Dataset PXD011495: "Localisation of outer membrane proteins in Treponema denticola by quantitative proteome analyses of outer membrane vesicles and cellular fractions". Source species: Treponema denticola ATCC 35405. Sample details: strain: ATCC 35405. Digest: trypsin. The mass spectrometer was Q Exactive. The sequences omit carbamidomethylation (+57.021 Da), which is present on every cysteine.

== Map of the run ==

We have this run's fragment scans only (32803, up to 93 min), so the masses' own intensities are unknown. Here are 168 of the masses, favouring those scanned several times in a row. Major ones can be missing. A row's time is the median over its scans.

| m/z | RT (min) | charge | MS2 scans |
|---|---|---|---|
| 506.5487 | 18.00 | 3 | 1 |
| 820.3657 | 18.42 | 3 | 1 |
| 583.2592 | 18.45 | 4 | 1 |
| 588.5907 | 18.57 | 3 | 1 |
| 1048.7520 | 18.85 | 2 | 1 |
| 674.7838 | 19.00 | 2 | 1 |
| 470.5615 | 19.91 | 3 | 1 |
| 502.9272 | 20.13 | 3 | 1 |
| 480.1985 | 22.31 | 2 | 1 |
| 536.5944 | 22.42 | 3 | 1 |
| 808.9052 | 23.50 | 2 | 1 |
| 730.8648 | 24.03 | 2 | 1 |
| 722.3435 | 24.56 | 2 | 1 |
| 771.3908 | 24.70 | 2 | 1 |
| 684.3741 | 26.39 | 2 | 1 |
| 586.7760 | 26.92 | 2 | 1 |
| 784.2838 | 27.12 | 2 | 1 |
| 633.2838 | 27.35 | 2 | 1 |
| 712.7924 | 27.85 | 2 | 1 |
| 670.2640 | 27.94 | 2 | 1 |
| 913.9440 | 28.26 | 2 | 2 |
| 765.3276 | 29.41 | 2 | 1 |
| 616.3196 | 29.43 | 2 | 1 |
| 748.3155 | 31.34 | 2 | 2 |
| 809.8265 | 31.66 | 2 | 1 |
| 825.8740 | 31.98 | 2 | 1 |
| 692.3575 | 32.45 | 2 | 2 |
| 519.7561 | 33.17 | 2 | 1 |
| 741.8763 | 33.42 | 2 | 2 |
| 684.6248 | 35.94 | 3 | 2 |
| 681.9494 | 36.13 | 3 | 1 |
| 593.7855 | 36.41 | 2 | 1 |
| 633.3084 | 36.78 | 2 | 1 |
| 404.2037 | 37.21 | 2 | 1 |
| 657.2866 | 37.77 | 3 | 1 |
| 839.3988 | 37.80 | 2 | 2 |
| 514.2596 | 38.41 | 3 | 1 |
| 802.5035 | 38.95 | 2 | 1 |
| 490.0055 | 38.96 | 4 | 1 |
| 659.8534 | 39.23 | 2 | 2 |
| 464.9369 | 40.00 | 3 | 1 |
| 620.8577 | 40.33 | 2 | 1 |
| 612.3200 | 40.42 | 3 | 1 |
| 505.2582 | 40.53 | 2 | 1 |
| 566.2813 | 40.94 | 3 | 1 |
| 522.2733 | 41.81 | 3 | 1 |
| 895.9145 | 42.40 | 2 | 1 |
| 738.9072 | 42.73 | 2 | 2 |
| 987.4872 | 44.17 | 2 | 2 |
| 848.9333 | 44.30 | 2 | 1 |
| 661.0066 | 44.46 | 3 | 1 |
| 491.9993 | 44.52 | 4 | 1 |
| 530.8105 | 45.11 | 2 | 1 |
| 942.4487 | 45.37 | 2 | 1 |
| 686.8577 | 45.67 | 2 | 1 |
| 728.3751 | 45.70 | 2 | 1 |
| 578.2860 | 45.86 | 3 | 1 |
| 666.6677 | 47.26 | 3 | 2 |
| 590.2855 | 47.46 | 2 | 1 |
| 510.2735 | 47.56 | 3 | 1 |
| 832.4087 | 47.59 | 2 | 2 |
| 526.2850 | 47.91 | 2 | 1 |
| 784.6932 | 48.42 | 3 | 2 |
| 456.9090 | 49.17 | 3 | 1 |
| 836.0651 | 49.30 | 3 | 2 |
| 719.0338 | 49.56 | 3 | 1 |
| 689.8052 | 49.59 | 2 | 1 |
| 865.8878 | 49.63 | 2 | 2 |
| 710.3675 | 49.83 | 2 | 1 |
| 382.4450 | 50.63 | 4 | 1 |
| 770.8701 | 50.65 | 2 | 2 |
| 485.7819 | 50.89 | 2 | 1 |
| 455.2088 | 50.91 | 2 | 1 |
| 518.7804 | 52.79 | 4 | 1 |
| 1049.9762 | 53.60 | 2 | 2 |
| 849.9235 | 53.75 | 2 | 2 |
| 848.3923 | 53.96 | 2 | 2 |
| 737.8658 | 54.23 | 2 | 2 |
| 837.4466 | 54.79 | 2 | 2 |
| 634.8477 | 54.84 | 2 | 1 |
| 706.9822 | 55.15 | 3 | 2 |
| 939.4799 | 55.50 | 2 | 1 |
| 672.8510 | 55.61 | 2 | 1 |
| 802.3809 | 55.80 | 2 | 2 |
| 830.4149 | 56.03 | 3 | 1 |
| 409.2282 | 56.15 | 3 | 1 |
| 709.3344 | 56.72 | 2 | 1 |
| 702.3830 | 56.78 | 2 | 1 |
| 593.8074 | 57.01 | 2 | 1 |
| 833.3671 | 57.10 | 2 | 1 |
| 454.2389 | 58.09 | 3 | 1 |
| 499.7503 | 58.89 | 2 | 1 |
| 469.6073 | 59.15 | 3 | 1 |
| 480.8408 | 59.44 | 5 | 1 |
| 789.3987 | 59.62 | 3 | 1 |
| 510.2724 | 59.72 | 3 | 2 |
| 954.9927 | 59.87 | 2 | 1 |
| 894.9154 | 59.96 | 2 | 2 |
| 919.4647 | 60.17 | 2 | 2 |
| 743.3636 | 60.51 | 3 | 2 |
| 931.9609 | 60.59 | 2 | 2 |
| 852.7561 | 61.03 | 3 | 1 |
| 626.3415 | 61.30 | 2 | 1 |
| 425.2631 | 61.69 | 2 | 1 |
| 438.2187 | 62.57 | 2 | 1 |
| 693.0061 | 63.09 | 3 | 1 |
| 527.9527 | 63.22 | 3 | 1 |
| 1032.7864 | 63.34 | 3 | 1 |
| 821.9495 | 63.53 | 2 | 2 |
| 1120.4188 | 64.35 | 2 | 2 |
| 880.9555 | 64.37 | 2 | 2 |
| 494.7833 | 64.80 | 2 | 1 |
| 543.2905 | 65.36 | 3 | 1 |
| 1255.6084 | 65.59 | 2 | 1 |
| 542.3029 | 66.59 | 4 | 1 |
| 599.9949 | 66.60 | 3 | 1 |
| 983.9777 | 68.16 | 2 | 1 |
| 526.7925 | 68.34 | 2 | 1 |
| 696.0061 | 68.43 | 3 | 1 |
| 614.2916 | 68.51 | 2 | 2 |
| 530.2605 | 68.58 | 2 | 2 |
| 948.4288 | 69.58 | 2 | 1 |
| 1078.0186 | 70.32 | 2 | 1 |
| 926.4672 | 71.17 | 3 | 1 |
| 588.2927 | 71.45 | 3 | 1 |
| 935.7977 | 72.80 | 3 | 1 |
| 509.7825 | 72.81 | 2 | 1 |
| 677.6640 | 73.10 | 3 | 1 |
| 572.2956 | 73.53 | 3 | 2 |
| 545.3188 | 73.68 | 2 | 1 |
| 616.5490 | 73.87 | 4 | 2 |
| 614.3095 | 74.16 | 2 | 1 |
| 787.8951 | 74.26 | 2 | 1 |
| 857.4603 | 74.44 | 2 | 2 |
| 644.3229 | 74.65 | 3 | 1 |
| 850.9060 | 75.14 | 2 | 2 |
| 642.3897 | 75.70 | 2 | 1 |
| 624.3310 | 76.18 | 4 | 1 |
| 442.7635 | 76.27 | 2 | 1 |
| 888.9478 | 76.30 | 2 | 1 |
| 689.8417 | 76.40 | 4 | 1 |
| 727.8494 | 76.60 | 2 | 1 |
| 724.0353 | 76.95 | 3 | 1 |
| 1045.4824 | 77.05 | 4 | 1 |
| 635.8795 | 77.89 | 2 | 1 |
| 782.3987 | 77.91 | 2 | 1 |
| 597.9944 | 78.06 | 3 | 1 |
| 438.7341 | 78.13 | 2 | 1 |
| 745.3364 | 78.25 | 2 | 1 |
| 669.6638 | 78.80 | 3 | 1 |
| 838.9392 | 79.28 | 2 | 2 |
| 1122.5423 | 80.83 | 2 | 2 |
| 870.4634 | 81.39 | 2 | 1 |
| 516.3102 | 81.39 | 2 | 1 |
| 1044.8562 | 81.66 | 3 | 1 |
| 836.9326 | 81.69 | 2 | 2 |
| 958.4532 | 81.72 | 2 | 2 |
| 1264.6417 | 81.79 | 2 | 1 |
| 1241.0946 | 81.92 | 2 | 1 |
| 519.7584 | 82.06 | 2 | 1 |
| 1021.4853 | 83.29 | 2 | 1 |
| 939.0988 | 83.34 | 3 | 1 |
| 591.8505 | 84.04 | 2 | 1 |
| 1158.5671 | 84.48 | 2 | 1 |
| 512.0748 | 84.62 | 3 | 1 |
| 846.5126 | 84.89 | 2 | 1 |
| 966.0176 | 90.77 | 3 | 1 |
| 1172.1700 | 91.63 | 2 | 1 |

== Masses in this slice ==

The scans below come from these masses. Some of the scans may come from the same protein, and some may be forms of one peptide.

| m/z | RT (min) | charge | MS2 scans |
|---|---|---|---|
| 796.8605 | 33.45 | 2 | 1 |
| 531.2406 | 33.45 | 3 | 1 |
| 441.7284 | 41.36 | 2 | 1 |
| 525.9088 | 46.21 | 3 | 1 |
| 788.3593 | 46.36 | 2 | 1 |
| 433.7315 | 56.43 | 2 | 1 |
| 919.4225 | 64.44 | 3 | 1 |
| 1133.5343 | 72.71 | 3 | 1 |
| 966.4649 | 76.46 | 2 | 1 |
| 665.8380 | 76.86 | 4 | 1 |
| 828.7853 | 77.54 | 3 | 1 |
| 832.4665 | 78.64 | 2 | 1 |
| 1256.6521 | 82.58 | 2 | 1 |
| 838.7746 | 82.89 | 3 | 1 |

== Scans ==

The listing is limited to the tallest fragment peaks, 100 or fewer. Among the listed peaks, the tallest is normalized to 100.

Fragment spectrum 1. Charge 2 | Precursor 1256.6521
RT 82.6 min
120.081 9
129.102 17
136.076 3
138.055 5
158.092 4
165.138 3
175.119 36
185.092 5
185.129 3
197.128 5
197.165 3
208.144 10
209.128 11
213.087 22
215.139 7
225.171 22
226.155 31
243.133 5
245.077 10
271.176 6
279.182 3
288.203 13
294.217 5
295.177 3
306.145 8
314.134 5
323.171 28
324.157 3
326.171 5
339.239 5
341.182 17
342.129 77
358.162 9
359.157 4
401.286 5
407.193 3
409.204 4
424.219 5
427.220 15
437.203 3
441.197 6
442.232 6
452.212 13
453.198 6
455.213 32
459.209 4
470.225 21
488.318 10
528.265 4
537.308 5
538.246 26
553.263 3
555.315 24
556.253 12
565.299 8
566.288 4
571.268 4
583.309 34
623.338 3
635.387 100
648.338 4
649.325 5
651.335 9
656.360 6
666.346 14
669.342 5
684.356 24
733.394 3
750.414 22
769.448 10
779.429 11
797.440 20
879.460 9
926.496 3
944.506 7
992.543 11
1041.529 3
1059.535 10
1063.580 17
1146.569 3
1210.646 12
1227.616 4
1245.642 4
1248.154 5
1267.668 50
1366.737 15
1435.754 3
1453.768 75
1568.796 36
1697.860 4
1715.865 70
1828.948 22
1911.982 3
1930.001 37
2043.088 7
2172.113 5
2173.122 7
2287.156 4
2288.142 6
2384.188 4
Identified fragments: {"120.081": "F immonium", "158.092": "y1-NH3", "175.119": "y1", "185.092": "internal-PD-CO", "185.129": "internal-AL", "197.128": "internal-IT-H2O", "208.144": "b2-H2O", "209.128": "b2-NH3", "213.087": "internal-PD", "215.139": "internal-IT", "226.155": "b2", "243.133": "internal-EI", "245.077": "internal-DE", "271.176": "y2-NH3", "288.203": "y2", "323.171": "b3-H2O", "324.157": "b3-NH3", "341.182": "b3", "342.129": "internal-PDE", "358.162": "internal-DEI", "359.157": "internal-DSVG", "401.286": "y3", "442.232": "a4", "452.212": "b4-H2O", "453.198": "b4-NH3", "455.213": "internal-PDEI", "459.209": "internal-DEIT", "470.225": "b4", "488.318": "y4", "555.315": "a5", "565.299": "b5-H2O", "566.288": "b5-NH3", "583.309": "b5", "635.387": "y5", "656.360": "a6", "666.346": "b6-H2O", "669.342": "internal-PDEITI", "684.356": "b6", "733.394": "y6-NH3", "750.414": "y6", "769.448": "a7", "779.429": "b7-H2O", "797.440": "b7", "879.460": "y7", "926.496": "b8-H2O", "944.506": "b8", "992.543": "y8", "1041.529": "b9-H2O", "1059.535": "b9", "1063.580": "y9", "1146.569": "b10", "1210.646": "y10", "1227.616": "b11-H2O", "1245.642": "b11", "1267.668": "y11", "1366.737": "y12", "1435.754": "y13-H2O", "1453.768": "y13", "1568.796": "y14", "1697.860": "y15-H2O", "1715.865": "y15", "1828.948": "y16", "1911.982": "y17-H2O", "1930.001": "y17", "2043.088": "y18", "2172.113": "y19", "2173.122": "y19 isotope", "2287.156": "y20", "2288.142": "y20 isotope", "2384.188": "y21"}
Candidates:
1. KPDEITIFDSVGFALEDFSILR (near certain, 99%)

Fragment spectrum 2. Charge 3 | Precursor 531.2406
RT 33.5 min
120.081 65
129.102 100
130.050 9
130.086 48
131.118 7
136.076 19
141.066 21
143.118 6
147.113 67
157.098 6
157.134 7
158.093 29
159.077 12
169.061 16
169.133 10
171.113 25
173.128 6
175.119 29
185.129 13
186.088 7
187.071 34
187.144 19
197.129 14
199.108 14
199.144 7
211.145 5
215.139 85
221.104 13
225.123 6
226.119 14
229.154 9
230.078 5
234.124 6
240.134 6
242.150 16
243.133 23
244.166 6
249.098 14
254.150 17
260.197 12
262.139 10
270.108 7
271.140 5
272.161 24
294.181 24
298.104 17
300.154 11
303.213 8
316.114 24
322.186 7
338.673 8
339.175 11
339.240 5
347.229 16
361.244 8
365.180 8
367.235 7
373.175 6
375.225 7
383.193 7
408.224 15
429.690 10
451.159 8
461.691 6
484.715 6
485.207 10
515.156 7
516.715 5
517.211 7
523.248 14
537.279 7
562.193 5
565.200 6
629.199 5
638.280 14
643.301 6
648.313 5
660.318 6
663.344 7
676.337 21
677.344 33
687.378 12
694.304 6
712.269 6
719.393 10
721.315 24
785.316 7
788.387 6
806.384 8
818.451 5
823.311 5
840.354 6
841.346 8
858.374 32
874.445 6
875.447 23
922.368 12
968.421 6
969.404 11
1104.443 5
Identified fragments: {"120.081": "F immonium", "129.102": "y1-H2O", "130.086": "y1-NH3", "147.113": "y1", "215.139": "a2", "225.123": "b2-H2O", "243.133": "b2", "272.161": "a3", "294.181": "y2", "298.104": "internal-EGE-H2O", "300.154": "b3", "316.114": "internal-EGE", "408.224": "y3", "429.690": "y7-CH4SO++", "461.691": "y7++", "515.156": "internal-HM[Oxidation]DD", "516.715": "y8-H2O++", "517.211": "y8-NH3++", "523.248": "y4", "638.280": "y5", "721.315": "y6-CH4SO", "785.316": "y6", "858.374": "y7-CH4SO", "922.368": "y7"}
Candidates:
1. IEGEIQHM[Oxidation]DDNFK (near certain, 99%)

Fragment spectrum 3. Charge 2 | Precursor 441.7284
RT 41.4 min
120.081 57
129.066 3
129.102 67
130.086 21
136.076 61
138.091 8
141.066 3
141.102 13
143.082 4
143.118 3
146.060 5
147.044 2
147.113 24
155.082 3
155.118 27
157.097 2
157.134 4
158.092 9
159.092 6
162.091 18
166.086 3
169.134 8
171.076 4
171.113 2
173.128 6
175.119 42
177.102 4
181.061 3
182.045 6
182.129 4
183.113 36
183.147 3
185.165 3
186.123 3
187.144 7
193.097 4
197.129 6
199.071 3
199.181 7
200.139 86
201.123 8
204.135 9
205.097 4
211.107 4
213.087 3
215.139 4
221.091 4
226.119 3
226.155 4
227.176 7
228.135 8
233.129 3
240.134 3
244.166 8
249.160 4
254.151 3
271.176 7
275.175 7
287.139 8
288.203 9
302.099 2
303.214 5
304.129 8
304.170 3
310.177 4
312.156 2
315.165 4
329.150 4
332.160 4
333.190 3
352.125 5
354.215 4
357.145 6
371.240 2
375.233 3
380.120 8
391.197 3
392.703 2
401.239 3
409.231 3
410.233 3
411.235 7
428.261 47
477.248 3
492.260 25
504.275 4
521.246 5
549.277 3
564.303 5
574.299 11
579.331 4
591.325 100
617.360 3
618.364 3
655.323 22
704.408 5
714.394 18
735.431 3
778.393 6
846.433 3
Identified fragments: {"136.076": "Y immonium", "158.092": "y1-NH3", "175.119": "y1", "200.139": "a2", "211.107": "b2-NH3", "228.135": "b2", "271.176": "y2-NH3", "288.203": "y2", "371.240": "y3-CH4SO", "391.197": "b3", "428.261": "y4-CH4SO", "492.260": "y4", "591.325": "y5-CH4SO", "655.323": "y5", "704.408": "y6-CH4SO"}
Candidates:
1. NLYGM[Oxidation]LR (very likely, 90%)

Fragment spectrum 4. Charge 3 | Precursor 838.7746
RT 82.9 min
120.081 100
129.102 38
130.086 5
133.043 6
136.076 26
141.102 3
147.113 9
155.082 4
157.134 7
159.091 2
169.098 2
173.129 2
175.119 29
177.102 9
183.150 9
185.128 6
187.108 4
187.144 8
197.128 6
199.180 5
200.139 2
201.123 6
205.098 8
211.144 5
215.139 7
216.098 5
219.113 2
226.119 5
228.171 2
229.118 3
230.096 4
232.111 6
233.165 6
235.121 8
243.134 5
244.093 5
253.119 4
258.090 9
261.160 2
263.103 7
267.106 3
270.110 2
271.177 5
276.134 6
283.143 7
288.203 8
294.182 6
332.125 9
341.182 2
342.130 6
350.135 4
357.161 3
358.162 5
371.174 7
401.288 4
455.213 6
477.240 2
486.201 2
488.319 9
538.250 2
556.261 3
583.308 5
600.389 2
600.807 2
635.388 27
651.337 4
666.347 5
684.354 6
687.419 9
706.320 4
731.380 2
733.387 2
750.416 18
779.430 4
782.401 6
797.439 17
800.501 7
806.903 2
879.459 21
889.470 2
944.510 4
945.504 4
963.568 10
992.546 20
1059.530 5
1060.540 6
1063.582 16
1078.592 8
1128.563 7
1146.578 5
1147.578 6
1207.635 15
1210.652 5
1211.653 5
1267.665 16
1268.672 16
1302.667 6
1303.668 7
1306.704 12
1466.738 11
Identified fragments: {"120.081": "F immonium", "157.134": "internal-AL-CO", "169.098": "internal-SV-H2O", "173.129": "internal-SI-CO", "175.119": "y1", "177.102": "internal-GF-CO", "185.128": "internal-AL", "187.108": "internal-SV", "187.144": "internal-IT-CO", "197.128": "internal-IT-H2O", "201.123": "internal-SI", "205.098": "internal-GF", "215.139": "internal-IT", "219.113": "internal-FA", "233.165": "internal-IF-CO", "243.134": "internal-EI", "261.160": "internal-IF", "263.103": "internal-FD", "271.177": "y2-NH3", "276.134": "internal-GFA", "288.203": "y2", "332.125": "internal-FDS-H2O", "341.182": "b3", "342.130": "internal-PDE", "350.135": "internal-FDS", "358.162": "internal-DEI", "401.288": "y3", "455.213": "internal-PDEI", "488.319": "y4", "556.261": "internal-PDEIT", "583.308": "b5", "635.388": "y5", "666.347": "b6-H2O", "684.354": "b6", "733.387": "y6-NH3", "750.416": "y6", "779.430": "b7-H2O", "797.439": "b7", "879.459": "y7", "944.510": "b8", "992.546": "y8", "1059.530": "b9", "1060.540": "b9 isotope", "1063.582": "y9", "1128.563": "b10-H2O", "1146.578": "b10", "1147.578": "b10 isotope", "1210.652": "y10", "1211.653": "y10 isotope", "1267.665": "y11", "1268.672": "y11 isotope", "1302.667": "b12", "1303.668": "b12 isotope"}
Candidates:
1. KPDEITIFDSVGFALEDFSILR via the M+2 peak (near certain, 99%)

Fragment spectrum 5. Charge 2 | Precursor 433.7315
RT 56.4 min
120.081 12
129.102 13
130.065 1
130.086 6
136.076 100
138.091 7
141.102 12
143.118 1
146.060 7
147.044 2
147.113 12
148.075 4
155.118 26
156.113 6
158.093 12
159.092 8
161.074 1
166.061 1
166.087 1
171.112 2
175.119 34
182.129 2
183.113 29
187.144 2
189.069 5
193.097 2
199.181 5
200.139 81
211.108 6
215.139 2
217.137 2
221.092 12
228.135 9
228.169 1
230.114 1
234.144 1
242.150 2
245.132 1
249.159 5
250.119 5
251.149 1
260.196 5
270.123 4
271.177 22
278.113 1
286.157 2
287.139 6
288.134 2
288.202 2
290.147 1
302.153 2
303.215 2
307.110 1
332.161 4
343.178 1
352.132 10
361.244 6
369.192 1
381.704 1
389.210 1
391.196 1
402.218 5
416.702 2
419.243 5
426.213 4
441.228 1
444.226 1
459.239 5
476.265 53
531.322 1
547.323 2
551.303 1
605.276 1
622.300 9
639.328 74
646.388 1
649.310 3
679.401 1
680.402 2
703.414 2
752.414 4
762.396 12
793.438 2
Relative to scan 3, this peptide measures about 15.99 Da lighter. Recurring here: that scan's b2, b3, y1 and y2. Shifted by that mass: scan 3's y4 to 476.265, y5 to 639.328.
Identified fragments: {"136.076": "Y immonium", "158.093": "y1-NH3", "161.074": "internal-GM-CO", "175.119": "y1", "189.069": "internal-GM", "193.097": "internal-YG-CO", "200.139": "a2", "211.108": "b2-NH3", "217.137": "internal-ML-CO", "221.092": "internal-YG", "228.135": "b2", "245.132": "internal-ML", "271.177": "y2-NH3", "288.202": "y2", "302.153": "internal-GML", "352.132": "internal-YGM", "391.196": "b3", "402.218": "y3-NH3", "419.243": "y3", "459.239": "y4-NH3", "476.265": "y4", "622.300": "y5-NH3", "639.328": "y5", "752.414": "y6"}
Candidates:
1. NLYGMLR (near certain, 98%)

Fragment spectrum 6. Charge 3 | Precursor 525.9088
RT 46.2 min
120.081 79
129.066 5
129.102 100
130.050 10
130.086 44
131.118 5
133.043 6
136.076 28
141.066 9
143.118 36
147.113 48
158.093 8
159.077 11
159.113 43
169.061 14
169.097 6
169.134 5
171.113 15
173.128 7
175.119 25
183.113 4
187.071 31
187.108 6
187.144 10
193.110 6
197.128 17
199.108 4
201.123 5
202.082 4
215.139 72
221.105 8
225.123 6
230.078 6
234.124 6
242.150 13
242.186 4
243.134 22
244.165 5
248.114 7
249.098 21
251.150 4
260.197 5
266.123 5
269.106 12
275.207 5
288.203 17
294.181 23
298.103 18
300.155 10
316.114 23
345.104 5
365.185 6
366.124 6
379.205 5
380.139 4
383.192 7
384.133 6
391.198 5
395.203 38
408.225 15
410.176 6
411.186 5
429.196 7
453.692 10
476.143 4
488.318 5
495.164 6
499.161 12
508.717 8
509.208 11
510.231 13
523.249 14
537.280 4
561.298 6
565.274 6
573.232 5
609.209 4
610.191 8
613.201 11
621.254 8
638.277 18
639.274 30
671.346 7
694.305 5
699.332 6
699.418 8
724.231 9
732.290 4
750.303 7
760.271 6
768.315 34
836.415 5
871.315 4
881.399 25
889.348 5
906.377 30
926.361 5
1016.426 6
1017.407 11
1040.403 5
Compared with scan 2, the neutral mass is about 16.00 Da lighter. Recurring here: that scan's b2, b3, y1, y2, y3, y4 and y5. Moved by the same mass, divided by the ion's charge: scan 2's y7 to 906.377, y7++ to 453.692.
Identified fragments: {"120.081": "F immonium", "129.102": "y1-H2O", "130.086": "y1-NH3", "147.113": "y1", "215.139": "a2", "225.123": "b2-H2O", "243.134": "b2", "294.181": "y2", "298.103": "internal-EGE-H2O", "300.155": "b3", "316.114": "internal-EGE", "345.104": "internal-DDN", "384.133": "internal-HMD", "391.198": "y3-NH3", "408.225": "y3", "411.186": "b4-H2O", "429.196": "b4", "453.692": "y7++", "476.143": "internal-MDDN", "499.161": "internal-HMDD", "508.717": "y8-H2O++", "509.208": "y8-NH3++", "523.249": "y4", "621.254": "y5-NH3", "638.277": "y5", "889.348": "y7-NH3", "906.377": "y7", "1016.426": "y8-H2O", "1017.407": "y8-NH3"}
Candidates:
1. IEGEIQHMDDNFK (near certain, 99%)

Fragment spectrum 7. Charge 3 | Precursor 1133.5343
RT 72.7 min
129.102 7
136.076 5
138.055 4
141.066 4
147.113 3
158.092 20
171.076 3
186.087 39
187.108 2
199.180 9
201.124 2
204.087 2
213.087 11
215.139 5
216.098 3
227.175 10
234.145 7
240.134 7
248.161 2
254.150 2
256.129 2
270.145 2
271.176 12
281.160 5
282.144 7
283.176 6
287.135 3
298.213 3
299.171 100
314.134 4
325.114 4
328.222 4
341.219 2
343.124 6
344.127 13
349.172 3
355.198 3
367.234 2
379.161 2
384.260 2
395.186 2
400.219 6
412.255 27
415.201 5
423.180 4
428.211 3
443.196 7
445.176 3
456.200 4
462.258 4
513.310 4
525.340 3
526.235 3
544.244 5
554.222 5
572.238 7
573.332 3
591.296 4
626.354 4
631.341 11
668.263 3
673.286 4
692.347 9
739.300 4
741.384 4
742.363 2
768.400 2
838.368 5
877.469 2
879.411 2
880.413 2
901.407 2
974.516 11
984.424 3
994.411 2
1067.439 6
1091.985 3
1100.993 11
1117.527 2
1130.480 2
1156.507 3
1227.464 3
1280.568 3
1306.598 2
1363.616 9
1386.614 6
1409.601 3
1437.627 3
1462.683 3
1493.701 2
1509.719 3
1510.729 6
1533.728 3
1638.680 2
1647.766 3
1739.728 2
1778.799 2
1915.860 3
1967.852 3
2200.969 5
Identified fragments: {"129.102": "y1-H2O", "147.113": "y1", "158.092": "a2", "186.087": "b2", "199.180": "internal-II-CO", "213.087": "internal-PD", "215.139": "internal-IT", "227.175": "internal-II", "234.145": "y2", "271.176": "a3", "281.160": "b3-H2O", "282.144": "b3-NH3", "283.176": "internal-PGK", "298.213": "internal-AII", "299.171": "b3", "314.134": "internal-TPD", "328.222": "internal-IIT", "344.127": "internal-PDM", "349.172": "y3", "384.260": "a4", "412.255": "b4", "423.180": "internal-PGMH", "443.196": "internal-PDMV", "445.176": "internal-TPDM", "462.258": "y4", "525.340": "b5", "554.222": "internal-PGMHM", "572.238": "internal-PDMVE", "591.296": "y5", "626.354": "internal-PGKTEL", "668.263": "internal-PGMHMN", "692.347": "y6", "877.469": "y8", "974.516": "y9", "1091.985": "y21-H2O++", "1100.993": "y21++", "1117.527": "y10-NH3", "1156.507": "y22-H2O++", "1280.568": "y24++", "1306.598": "y12", "1363.616": "y13", "1386.614": "y26++", "1462.683": "y14", "1533.728": "y15", "1647.766": "y16", "1778.799": "y17", "1915.860": "y18", "2200.969": "y21"}
Candidates:
1. NAIIITPDMVEPGMHMNAVGGDCPGKTELDSK via the M+1 peak (near certain, 99%)

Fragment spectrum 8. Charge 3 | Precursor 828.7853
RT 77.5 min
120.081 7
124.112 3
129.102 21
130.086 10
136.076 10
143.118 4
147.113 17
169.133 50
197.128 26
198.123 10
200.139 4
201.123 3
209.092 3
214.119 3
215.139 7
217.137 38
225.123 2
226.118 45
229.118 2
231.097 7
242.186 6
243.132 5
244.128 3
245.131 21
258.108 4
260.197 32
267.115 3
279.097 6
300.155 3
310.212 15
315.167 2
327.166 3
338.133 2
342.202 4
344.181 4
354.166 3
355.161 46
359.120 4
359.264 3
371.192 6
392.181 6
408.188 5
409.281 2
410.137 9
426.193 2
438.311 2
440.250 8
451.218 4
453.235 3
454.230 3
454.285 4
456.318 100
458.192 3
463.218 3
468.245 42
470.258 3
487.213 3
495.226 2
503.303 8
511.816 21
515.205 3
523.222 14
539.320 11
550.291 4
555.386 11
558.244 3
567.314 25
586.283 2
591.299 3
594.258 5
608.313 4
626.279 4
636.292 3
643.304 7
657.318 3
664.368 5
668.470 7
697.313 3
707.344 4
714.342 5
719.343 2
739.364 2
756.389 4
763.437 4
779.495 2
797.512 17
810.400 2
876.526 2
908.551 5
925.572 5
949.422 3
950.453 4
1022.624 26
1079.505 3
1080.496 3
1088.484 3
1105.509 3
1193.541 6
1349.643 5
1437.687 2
Identified fragments: {"129.102": "y1-H2O", "130.086": "y1-NH3", "136.076": "Y immonium", "147.113": "y1", "169.133": "internal-VP-CO", "197.128": "internal-VP", "198.123": "internal-PQ-CO", "200.139": "internal-AK", "201.123": "internal-DI-CO", "214.119": "internal-NV", "215.139": "internal-EL-CO", "217.137": "a2", "225.123": "internal-EL-H2O", "226.118": "internal-PQ", "229.118": "internal-DI", "242.186": "y2-H2O", "243.132": "internal-EL", "244.128": "internal-KD", "245.131": "b2", "258.108": "internal-QE", "260.197": "y2", "279.097": "internal-YD", "300.155": "internal-DIA", "310.212": "internal-LVP", "315.167": "internal-AKD", "342.202": "internal-ELV", "355.161": "internal-PQE", "359.120": "internal-DEN", "359.264": "y3", "371.192": "internal-QEL", "392.181": "internal-YDI", "409.281": "internal-LVPV", "410.137": "internal-MYD", "454.285": "y8-H2O++", "456.318": "y4", "463.218": "internal-YDIA", "468.245": "internal-IPQE", "470.258": "internal-QELV", "487.213": "internal-KDEN", "495.226": "a4", "503.303": "y9-NH3++", "511.816": "y9++", "523.222": "b4", "555.386": "y5", "567.314": "internal-PQELV", "664.368": "internal-PQELVP", "668.470": "y6", "707.344": "b6", "779.495": "y7-H2O", "797.512": "y7", "908.551": "y8-NH3", "925.572": "y8", "1022.624": "y9", "1079.505": "b9", "1193.541": "b10", "1349.643": "b12"}
Candidates:
1. LMYDIAKDENVGIPQELVPVLK (near certain, 99%)

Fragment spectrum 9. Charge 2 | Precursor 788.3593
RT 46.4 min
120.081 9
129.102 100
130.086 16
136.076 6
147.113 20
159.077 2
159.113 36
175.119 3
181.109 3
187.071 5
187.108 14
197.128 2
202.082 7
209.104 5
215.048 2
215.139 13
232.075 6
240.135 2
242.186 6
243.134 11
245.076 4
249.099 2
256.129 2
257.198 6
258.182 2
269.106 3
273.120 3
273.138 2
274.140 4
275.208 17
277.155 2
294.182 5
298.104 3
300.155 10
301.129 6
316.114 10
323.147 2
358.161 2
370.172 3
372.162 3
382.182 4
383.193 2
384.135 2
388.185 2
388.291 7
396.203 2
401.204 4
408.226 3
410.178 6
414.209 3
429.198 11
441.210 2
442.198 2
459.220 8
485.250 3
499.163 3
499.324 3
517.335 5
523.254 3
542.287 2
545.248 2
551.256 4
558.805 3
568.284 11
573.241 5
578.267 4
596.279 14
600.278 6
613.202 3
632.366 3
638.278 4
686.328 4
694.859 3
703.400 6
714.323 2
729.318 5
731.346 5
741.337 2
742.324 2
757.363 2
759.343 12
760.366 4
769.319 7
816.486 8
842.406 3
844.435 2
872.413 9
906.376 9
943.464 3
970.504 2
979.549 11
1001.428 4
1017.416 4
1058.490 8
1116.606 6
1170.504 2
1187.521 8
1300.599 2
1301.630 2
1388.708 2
The same neutral mass as scan 6, at another charge and at about the same time. The peaks in common include that scan's b3, b4, y1, y2, y3, y4, y5 and y7.
Identified fragments: {"120.081": "F immonium", "129.102": "y1-H2O", "130.086": "y1-NH3", "147.113": "y1", "215.139": "a2", "243.134": "b2", "277.155": "y2-NH3", "294.182": "y2", "298.104": "internal-EGE-H2O", "300.155": "b3", "316.114": "internal-EGE", "384.135": "internal-HMD", "401.204": "a4", "408.226": "y3", "429.198": "b4", "499.163": "internal-HMDD", "523.254": "y4", "542.287": "b5", "638.278": "y5", "769.319": "y6", "906.376": "y7", "1017.416": "y8-NH3"}
Candidates:
1. IEGEIQHMDDNFK (near certain, 99%)

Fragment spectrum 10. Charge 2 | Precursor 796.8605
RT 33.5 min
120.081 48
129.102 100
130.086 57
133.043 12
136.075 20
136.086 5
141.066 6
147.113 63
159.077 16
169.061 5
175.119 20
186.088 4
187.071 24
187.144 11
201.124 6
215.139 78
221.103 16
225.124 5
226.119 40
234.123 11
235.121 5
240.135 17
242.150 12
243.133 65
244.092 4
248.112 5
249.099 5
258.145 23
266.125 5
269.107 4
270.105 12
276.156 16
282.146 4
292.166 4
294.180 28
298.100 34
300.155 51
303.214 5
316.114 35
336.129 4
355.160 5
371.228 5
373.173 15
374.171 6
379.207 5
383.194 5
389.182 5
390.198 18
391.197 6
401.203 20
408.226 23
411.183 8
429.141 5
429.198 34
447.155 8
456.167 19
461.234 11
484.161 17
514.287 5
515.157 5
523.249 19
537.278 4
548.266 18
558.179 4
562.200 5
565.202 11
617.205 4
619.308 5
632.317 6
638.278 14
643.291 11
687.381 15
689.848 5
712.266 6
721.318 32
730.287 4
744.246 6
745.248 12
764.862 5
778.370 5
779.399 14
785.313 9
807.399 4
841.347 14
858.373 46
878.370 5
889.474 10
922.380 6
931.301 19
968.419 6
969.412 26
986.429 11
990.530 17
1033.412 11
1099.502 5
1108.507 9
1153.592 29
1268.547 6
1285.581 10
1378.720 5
Identified fragments: {"120.081": "F immonium", "129.102": "y1-H2O", "130.086": "y1-NH3", "147.113": "y1", "215.139": "a2", "225.124": "b2-H2O", "243.133": "b2", "282.146": "b3-H2O", "294.180": "y2", "300.155": "b3", "316.114": "internal-EGE", "379.207": "internal-IQH", "391.197": "y3-NH3", "401.203": "a4", "408.226": "y3", "411.183": "b4-H2O", "429.198": "b4", "515.157": "internal-HM[Oxidation]DD", "523.249": "y4", "638.278": "y5", "721.318": "y6-CH4SO", "779.399": "a7", "785.313": "y6", "807.399": "b7", "858.373": "y7-CH4SO", "922.380": "y7", "986.429": "y8-CH4SO", "1033.412": "y8-NH3", "1285.581": "y11-CH4SO"}
Candidates:
1. IEGEIQHM[Oxidation]DDNFK via the M+1 peak (near certain, 99%)

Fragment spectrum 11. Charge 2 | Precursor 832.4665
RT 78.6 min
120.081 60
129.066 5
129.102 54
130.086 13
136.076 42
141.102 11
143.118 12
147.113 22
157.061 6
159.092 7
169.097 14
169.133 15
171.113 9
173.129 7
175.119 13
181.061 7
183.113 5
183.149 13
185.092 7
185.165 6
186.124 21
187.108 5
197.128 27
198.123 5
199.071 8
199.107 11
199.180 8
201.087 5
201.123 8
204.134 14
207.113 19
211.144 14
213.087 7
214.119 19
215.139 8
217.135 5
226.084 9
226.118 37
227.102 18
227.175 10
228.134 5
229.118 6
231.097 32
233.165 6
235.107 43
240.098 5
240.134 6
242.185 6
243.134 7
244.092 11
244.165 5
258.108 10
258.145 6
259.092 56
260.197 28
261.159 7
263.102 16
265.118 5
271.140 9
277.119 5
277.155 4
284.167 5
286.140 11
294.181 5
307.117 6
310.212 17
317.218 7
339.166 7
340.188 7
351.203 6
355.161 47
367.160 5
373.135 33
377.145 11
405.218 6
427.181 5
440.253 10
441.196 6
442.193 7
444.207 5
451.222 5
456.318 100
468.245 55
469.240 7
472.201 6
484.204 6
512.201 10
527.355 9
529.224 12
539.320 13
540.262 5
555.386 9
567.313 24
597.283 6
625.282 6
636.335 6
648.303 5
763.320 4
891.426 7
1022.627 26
Identified fragments: no assignments
Candidates: unassigned

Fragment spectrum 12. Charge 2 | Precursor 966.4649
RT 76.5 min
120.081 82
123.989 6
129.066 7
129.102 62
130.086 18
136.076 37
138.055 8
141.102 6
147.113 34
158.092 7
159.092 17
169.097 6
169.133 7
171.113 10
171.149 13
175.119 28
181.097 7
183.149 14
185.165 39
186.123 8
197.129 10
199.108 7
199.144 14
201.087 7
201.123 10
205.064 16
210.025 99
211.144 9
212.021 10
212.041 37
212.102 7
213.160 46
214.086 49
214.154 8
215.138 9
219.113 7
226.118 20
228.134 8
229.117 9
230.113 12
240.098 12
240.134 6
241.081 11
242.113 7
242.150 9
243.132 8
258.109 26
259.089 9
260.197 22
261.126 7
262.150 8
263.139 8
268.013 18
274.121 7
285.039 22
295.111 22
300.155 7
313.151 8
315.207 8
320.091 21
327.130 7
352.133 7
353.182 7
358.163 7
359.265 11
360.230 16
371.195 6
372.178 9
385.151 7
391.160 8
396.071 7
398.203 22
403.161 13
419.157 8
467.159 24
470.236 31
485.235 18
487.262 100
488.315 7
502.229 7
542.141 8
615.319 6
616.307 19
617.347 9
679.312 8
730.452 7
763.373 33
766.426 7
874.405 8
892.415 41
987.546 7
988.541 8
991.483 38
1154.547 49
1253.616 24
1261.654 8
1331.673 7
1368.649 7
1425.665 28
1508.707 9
Identified fragments: {"120.081": "F immonium", "136.076": "Y immonium", "158.092": "y1-NH3", "175.119": "y1", "185.165": "a2", "213.160": "b2", "262.150": "y2", "313.151": "internal-PQS", "320.091": "internal-M[Oxidation]GD", "352.133": "internal-FM[Oxidation]G", "360.230": "b3", "419.157": "internal-M[Oxidation]GDV", "467.159": "internal-FM[Oxidation]GD", "470.236": "y4-NH3", "487.262": "y4", "502.229": "internal-FEPQ", "616.307": "y5", "679.312": "b6", "763.373": "y6", "874.405": "y7-H2O", "892.415": "y7", "991.483": "y8", "1154.547": "y9", "1253.616": "y10", "1368.649": "y11", "1425.665": "y12", "1508.707": "y13-CH4SO"}
Candidates:
1. VLFM[Oxidation]GDVYVEFEPQSR (near certain, 99%)

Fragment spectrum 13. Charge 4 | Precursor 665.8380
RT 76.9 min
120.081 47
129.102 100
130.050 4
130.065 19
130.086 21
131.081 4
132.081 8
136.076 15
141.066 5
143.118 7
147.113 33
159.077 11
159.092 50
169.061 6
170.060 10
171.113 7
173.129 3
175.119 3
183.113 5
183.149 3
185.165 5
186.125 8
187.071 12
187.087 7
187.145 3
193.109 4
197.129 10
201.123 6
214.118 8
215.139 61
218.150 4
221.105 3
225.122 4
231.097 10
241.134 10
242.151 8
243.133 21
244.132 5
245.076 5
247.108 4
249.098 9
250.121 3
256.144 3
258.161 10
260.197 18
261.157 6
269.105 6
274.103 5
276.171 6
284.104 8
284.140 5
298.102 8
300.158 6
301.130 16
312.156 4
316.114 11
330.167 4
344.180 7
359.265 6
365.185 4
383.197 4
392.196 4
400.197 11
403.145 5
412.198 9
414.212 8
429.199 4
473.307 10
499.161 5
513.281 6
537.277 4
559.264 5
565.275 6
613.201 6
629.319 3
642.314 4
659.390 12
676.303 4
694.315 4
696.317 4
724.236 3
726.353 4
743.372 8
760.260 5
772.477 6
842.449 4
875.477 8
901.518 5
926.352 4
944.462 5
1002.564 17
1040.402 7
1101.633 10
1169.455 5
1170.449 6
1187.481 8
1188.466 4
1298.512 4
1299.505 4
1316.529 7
Identified fragments: {"120.081": "F immonium", "129.102": "y1-H2O", "130.086": "y1-NH3", "147.113": "y1", "159.092": "W immonium", "215.139": "a2", "225.122": "b2-H2O", "243.133": "b2", "260.197": "y2", "298.102": "internal-EGE-H2O", "300.158": "b3", "312.156": "internal-VTE-H2O", "316.114": "internal-EGE", "330.167": "internal-VTE", "344.180": "internal-TEI", "359.265": "y3", "400.197": "internal-WNV", "414.212": "internal-IWN", "429.199": "b4", "473.307": "y4", "499.161": "internal-HMDD", "513.281": "internal-IWNV", "659.390": "y5", "772.477": "y6", "901.518": "y7", "1002.564": "y8", "1101.633": "y9"}
Candidates:
1. IEGEIQHMDDNFKVTEIWNVIK via the M+2 peak (near certain, 98%)

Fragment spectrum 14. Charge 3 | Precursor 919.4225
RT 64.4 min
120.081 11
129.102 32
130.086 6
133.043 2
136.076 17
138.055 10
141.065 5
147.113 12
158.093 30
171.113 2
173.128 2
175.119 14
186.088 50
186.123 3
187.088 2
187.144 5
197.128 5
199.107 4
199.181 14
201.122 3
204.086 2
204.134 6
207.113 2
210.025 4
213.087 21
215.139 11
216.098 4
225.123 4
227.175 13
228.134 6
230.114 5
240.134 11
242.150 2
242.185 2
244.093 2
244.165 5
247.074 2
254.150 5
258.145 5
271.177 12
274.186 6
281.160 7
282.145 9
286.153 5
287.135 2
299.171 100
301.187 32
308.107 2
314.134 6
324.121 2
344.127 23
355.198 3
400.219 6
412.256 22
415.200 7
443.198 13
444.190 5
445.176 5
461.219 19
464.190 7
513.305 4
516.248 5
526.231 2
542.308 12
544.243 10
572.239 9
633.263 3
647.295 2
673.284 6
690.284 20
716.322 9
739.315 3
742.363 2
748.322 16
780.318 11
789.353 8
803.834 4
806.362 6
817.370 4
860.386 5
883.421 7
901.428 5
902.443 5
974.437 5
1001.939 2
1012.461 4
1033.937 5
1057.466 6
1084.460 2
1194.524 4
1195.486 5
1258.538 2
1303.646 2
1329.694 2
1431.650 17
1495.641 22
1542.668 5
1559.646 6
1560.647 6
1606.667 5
Identified fragments: {"129.102": "y1-H2O", "130.086": "y1-NH3", "133.043": "C(cam) immonium", "147.113": "y1", "158.093": "a2", "171.113": "internal-AV", "186.088": "b2", "186.123": "y2-H2O", "187.088": "b2 isotope", "187.144": "internal-IT-CO", "197.128": "internal-IT-H2O", "199.107": "internal-TP", "199.181": "internal-II-CO", "204.134": "y2", "213.087": "internal-PD", "215.139": "internal-IT", "227.175": "internal-II", "228.134": "internal-AVG", "247.074": "internal-DM", "271.177": "a3", "281.160": "b3-H2O", "282.145": "b3-NH3", "299.171": "b3", "301.187": "y3", "314.134": "internal-TPD", "344.127": "internal-PDM", "412.256": "b4", "443.198": "internal-PDMV", "444.190": "y4-NH3", "445.176": "internal-TPDM", "461.219": "y4", "572.239": "internal-PDMVE", "633.263": "y6", "690.284": "y7", "748.322": "y15-CH4SO++", "780.318": "y15++", "789.353": "y8", "860.386": "y9", "974.437": "y10", "1057.466": "y11-CH4SO", "1258.538": "y12", "1495.641": "y15-CH4SO", "1559.646": "y15", "1560.647": "y15 isotope"}
Candidates:
1. NAIIITPDMVEPGM[Oxidation]HM[Oxidation]NAVGGDCPGK (near certain, 98%)

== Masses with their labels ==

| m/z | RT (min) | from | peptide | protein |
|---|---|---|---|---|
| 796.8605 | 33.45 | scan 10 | IEGEIQHM[Oxidation]DDNFK via the M+1 peak | arcB |
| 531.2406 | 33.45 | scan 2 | IEGEIQHM[Oxidation]DDNFK | arcB |
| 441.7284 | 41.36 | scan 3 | NLYGM[Oxidation]LR | arcB |
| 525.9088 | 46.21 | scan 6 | IEGEIQHMDDNFK | arcB |
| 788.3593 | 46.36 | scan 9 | IEGEIQHMDDNFK | arcB |
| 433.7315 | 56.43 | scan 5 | NLYGMLR | arcB |
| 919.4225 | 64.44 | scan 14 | NAIIITPDMVEPGM[Oxidation]HM[Oxidation]NAVGGDCPGK | arcB |
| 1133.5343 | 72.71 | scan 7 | NAIIITPDMVEPGMHMNAVGGDCPGKTELDSK via the M+1 peak | arcB |
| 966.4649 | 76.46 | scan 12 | VLFM[Oxidation]GDVYVEFEPQSR | arcB |
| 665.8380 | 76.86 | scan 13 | IEGEIQHMDDNFKVTEIWNVIK via the M+2 peak | arcB |
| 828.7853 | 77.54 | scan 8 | LMYDIAKDENVGIPQELVPVLK | arcB |
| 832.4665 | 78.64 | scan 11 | not assigned | - |
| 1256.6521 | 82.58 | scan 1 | KPDEITIFDSVGFALEDFSILR | arcB |
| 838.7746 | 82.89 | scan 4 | KPDEITIFDSVGFALEDFSILR via the M+2 peak | arcB |

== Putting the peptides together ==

- Scans 1, 2, 3, 4, 5, 6, 7, 8, 9, 10, 12, 13 and 14: 8 peptides of Ornithine cyclodeaminase (arcB, Q73J22). These scans cover residues 209-278, 286-329 and 333-339 of its 339 residues.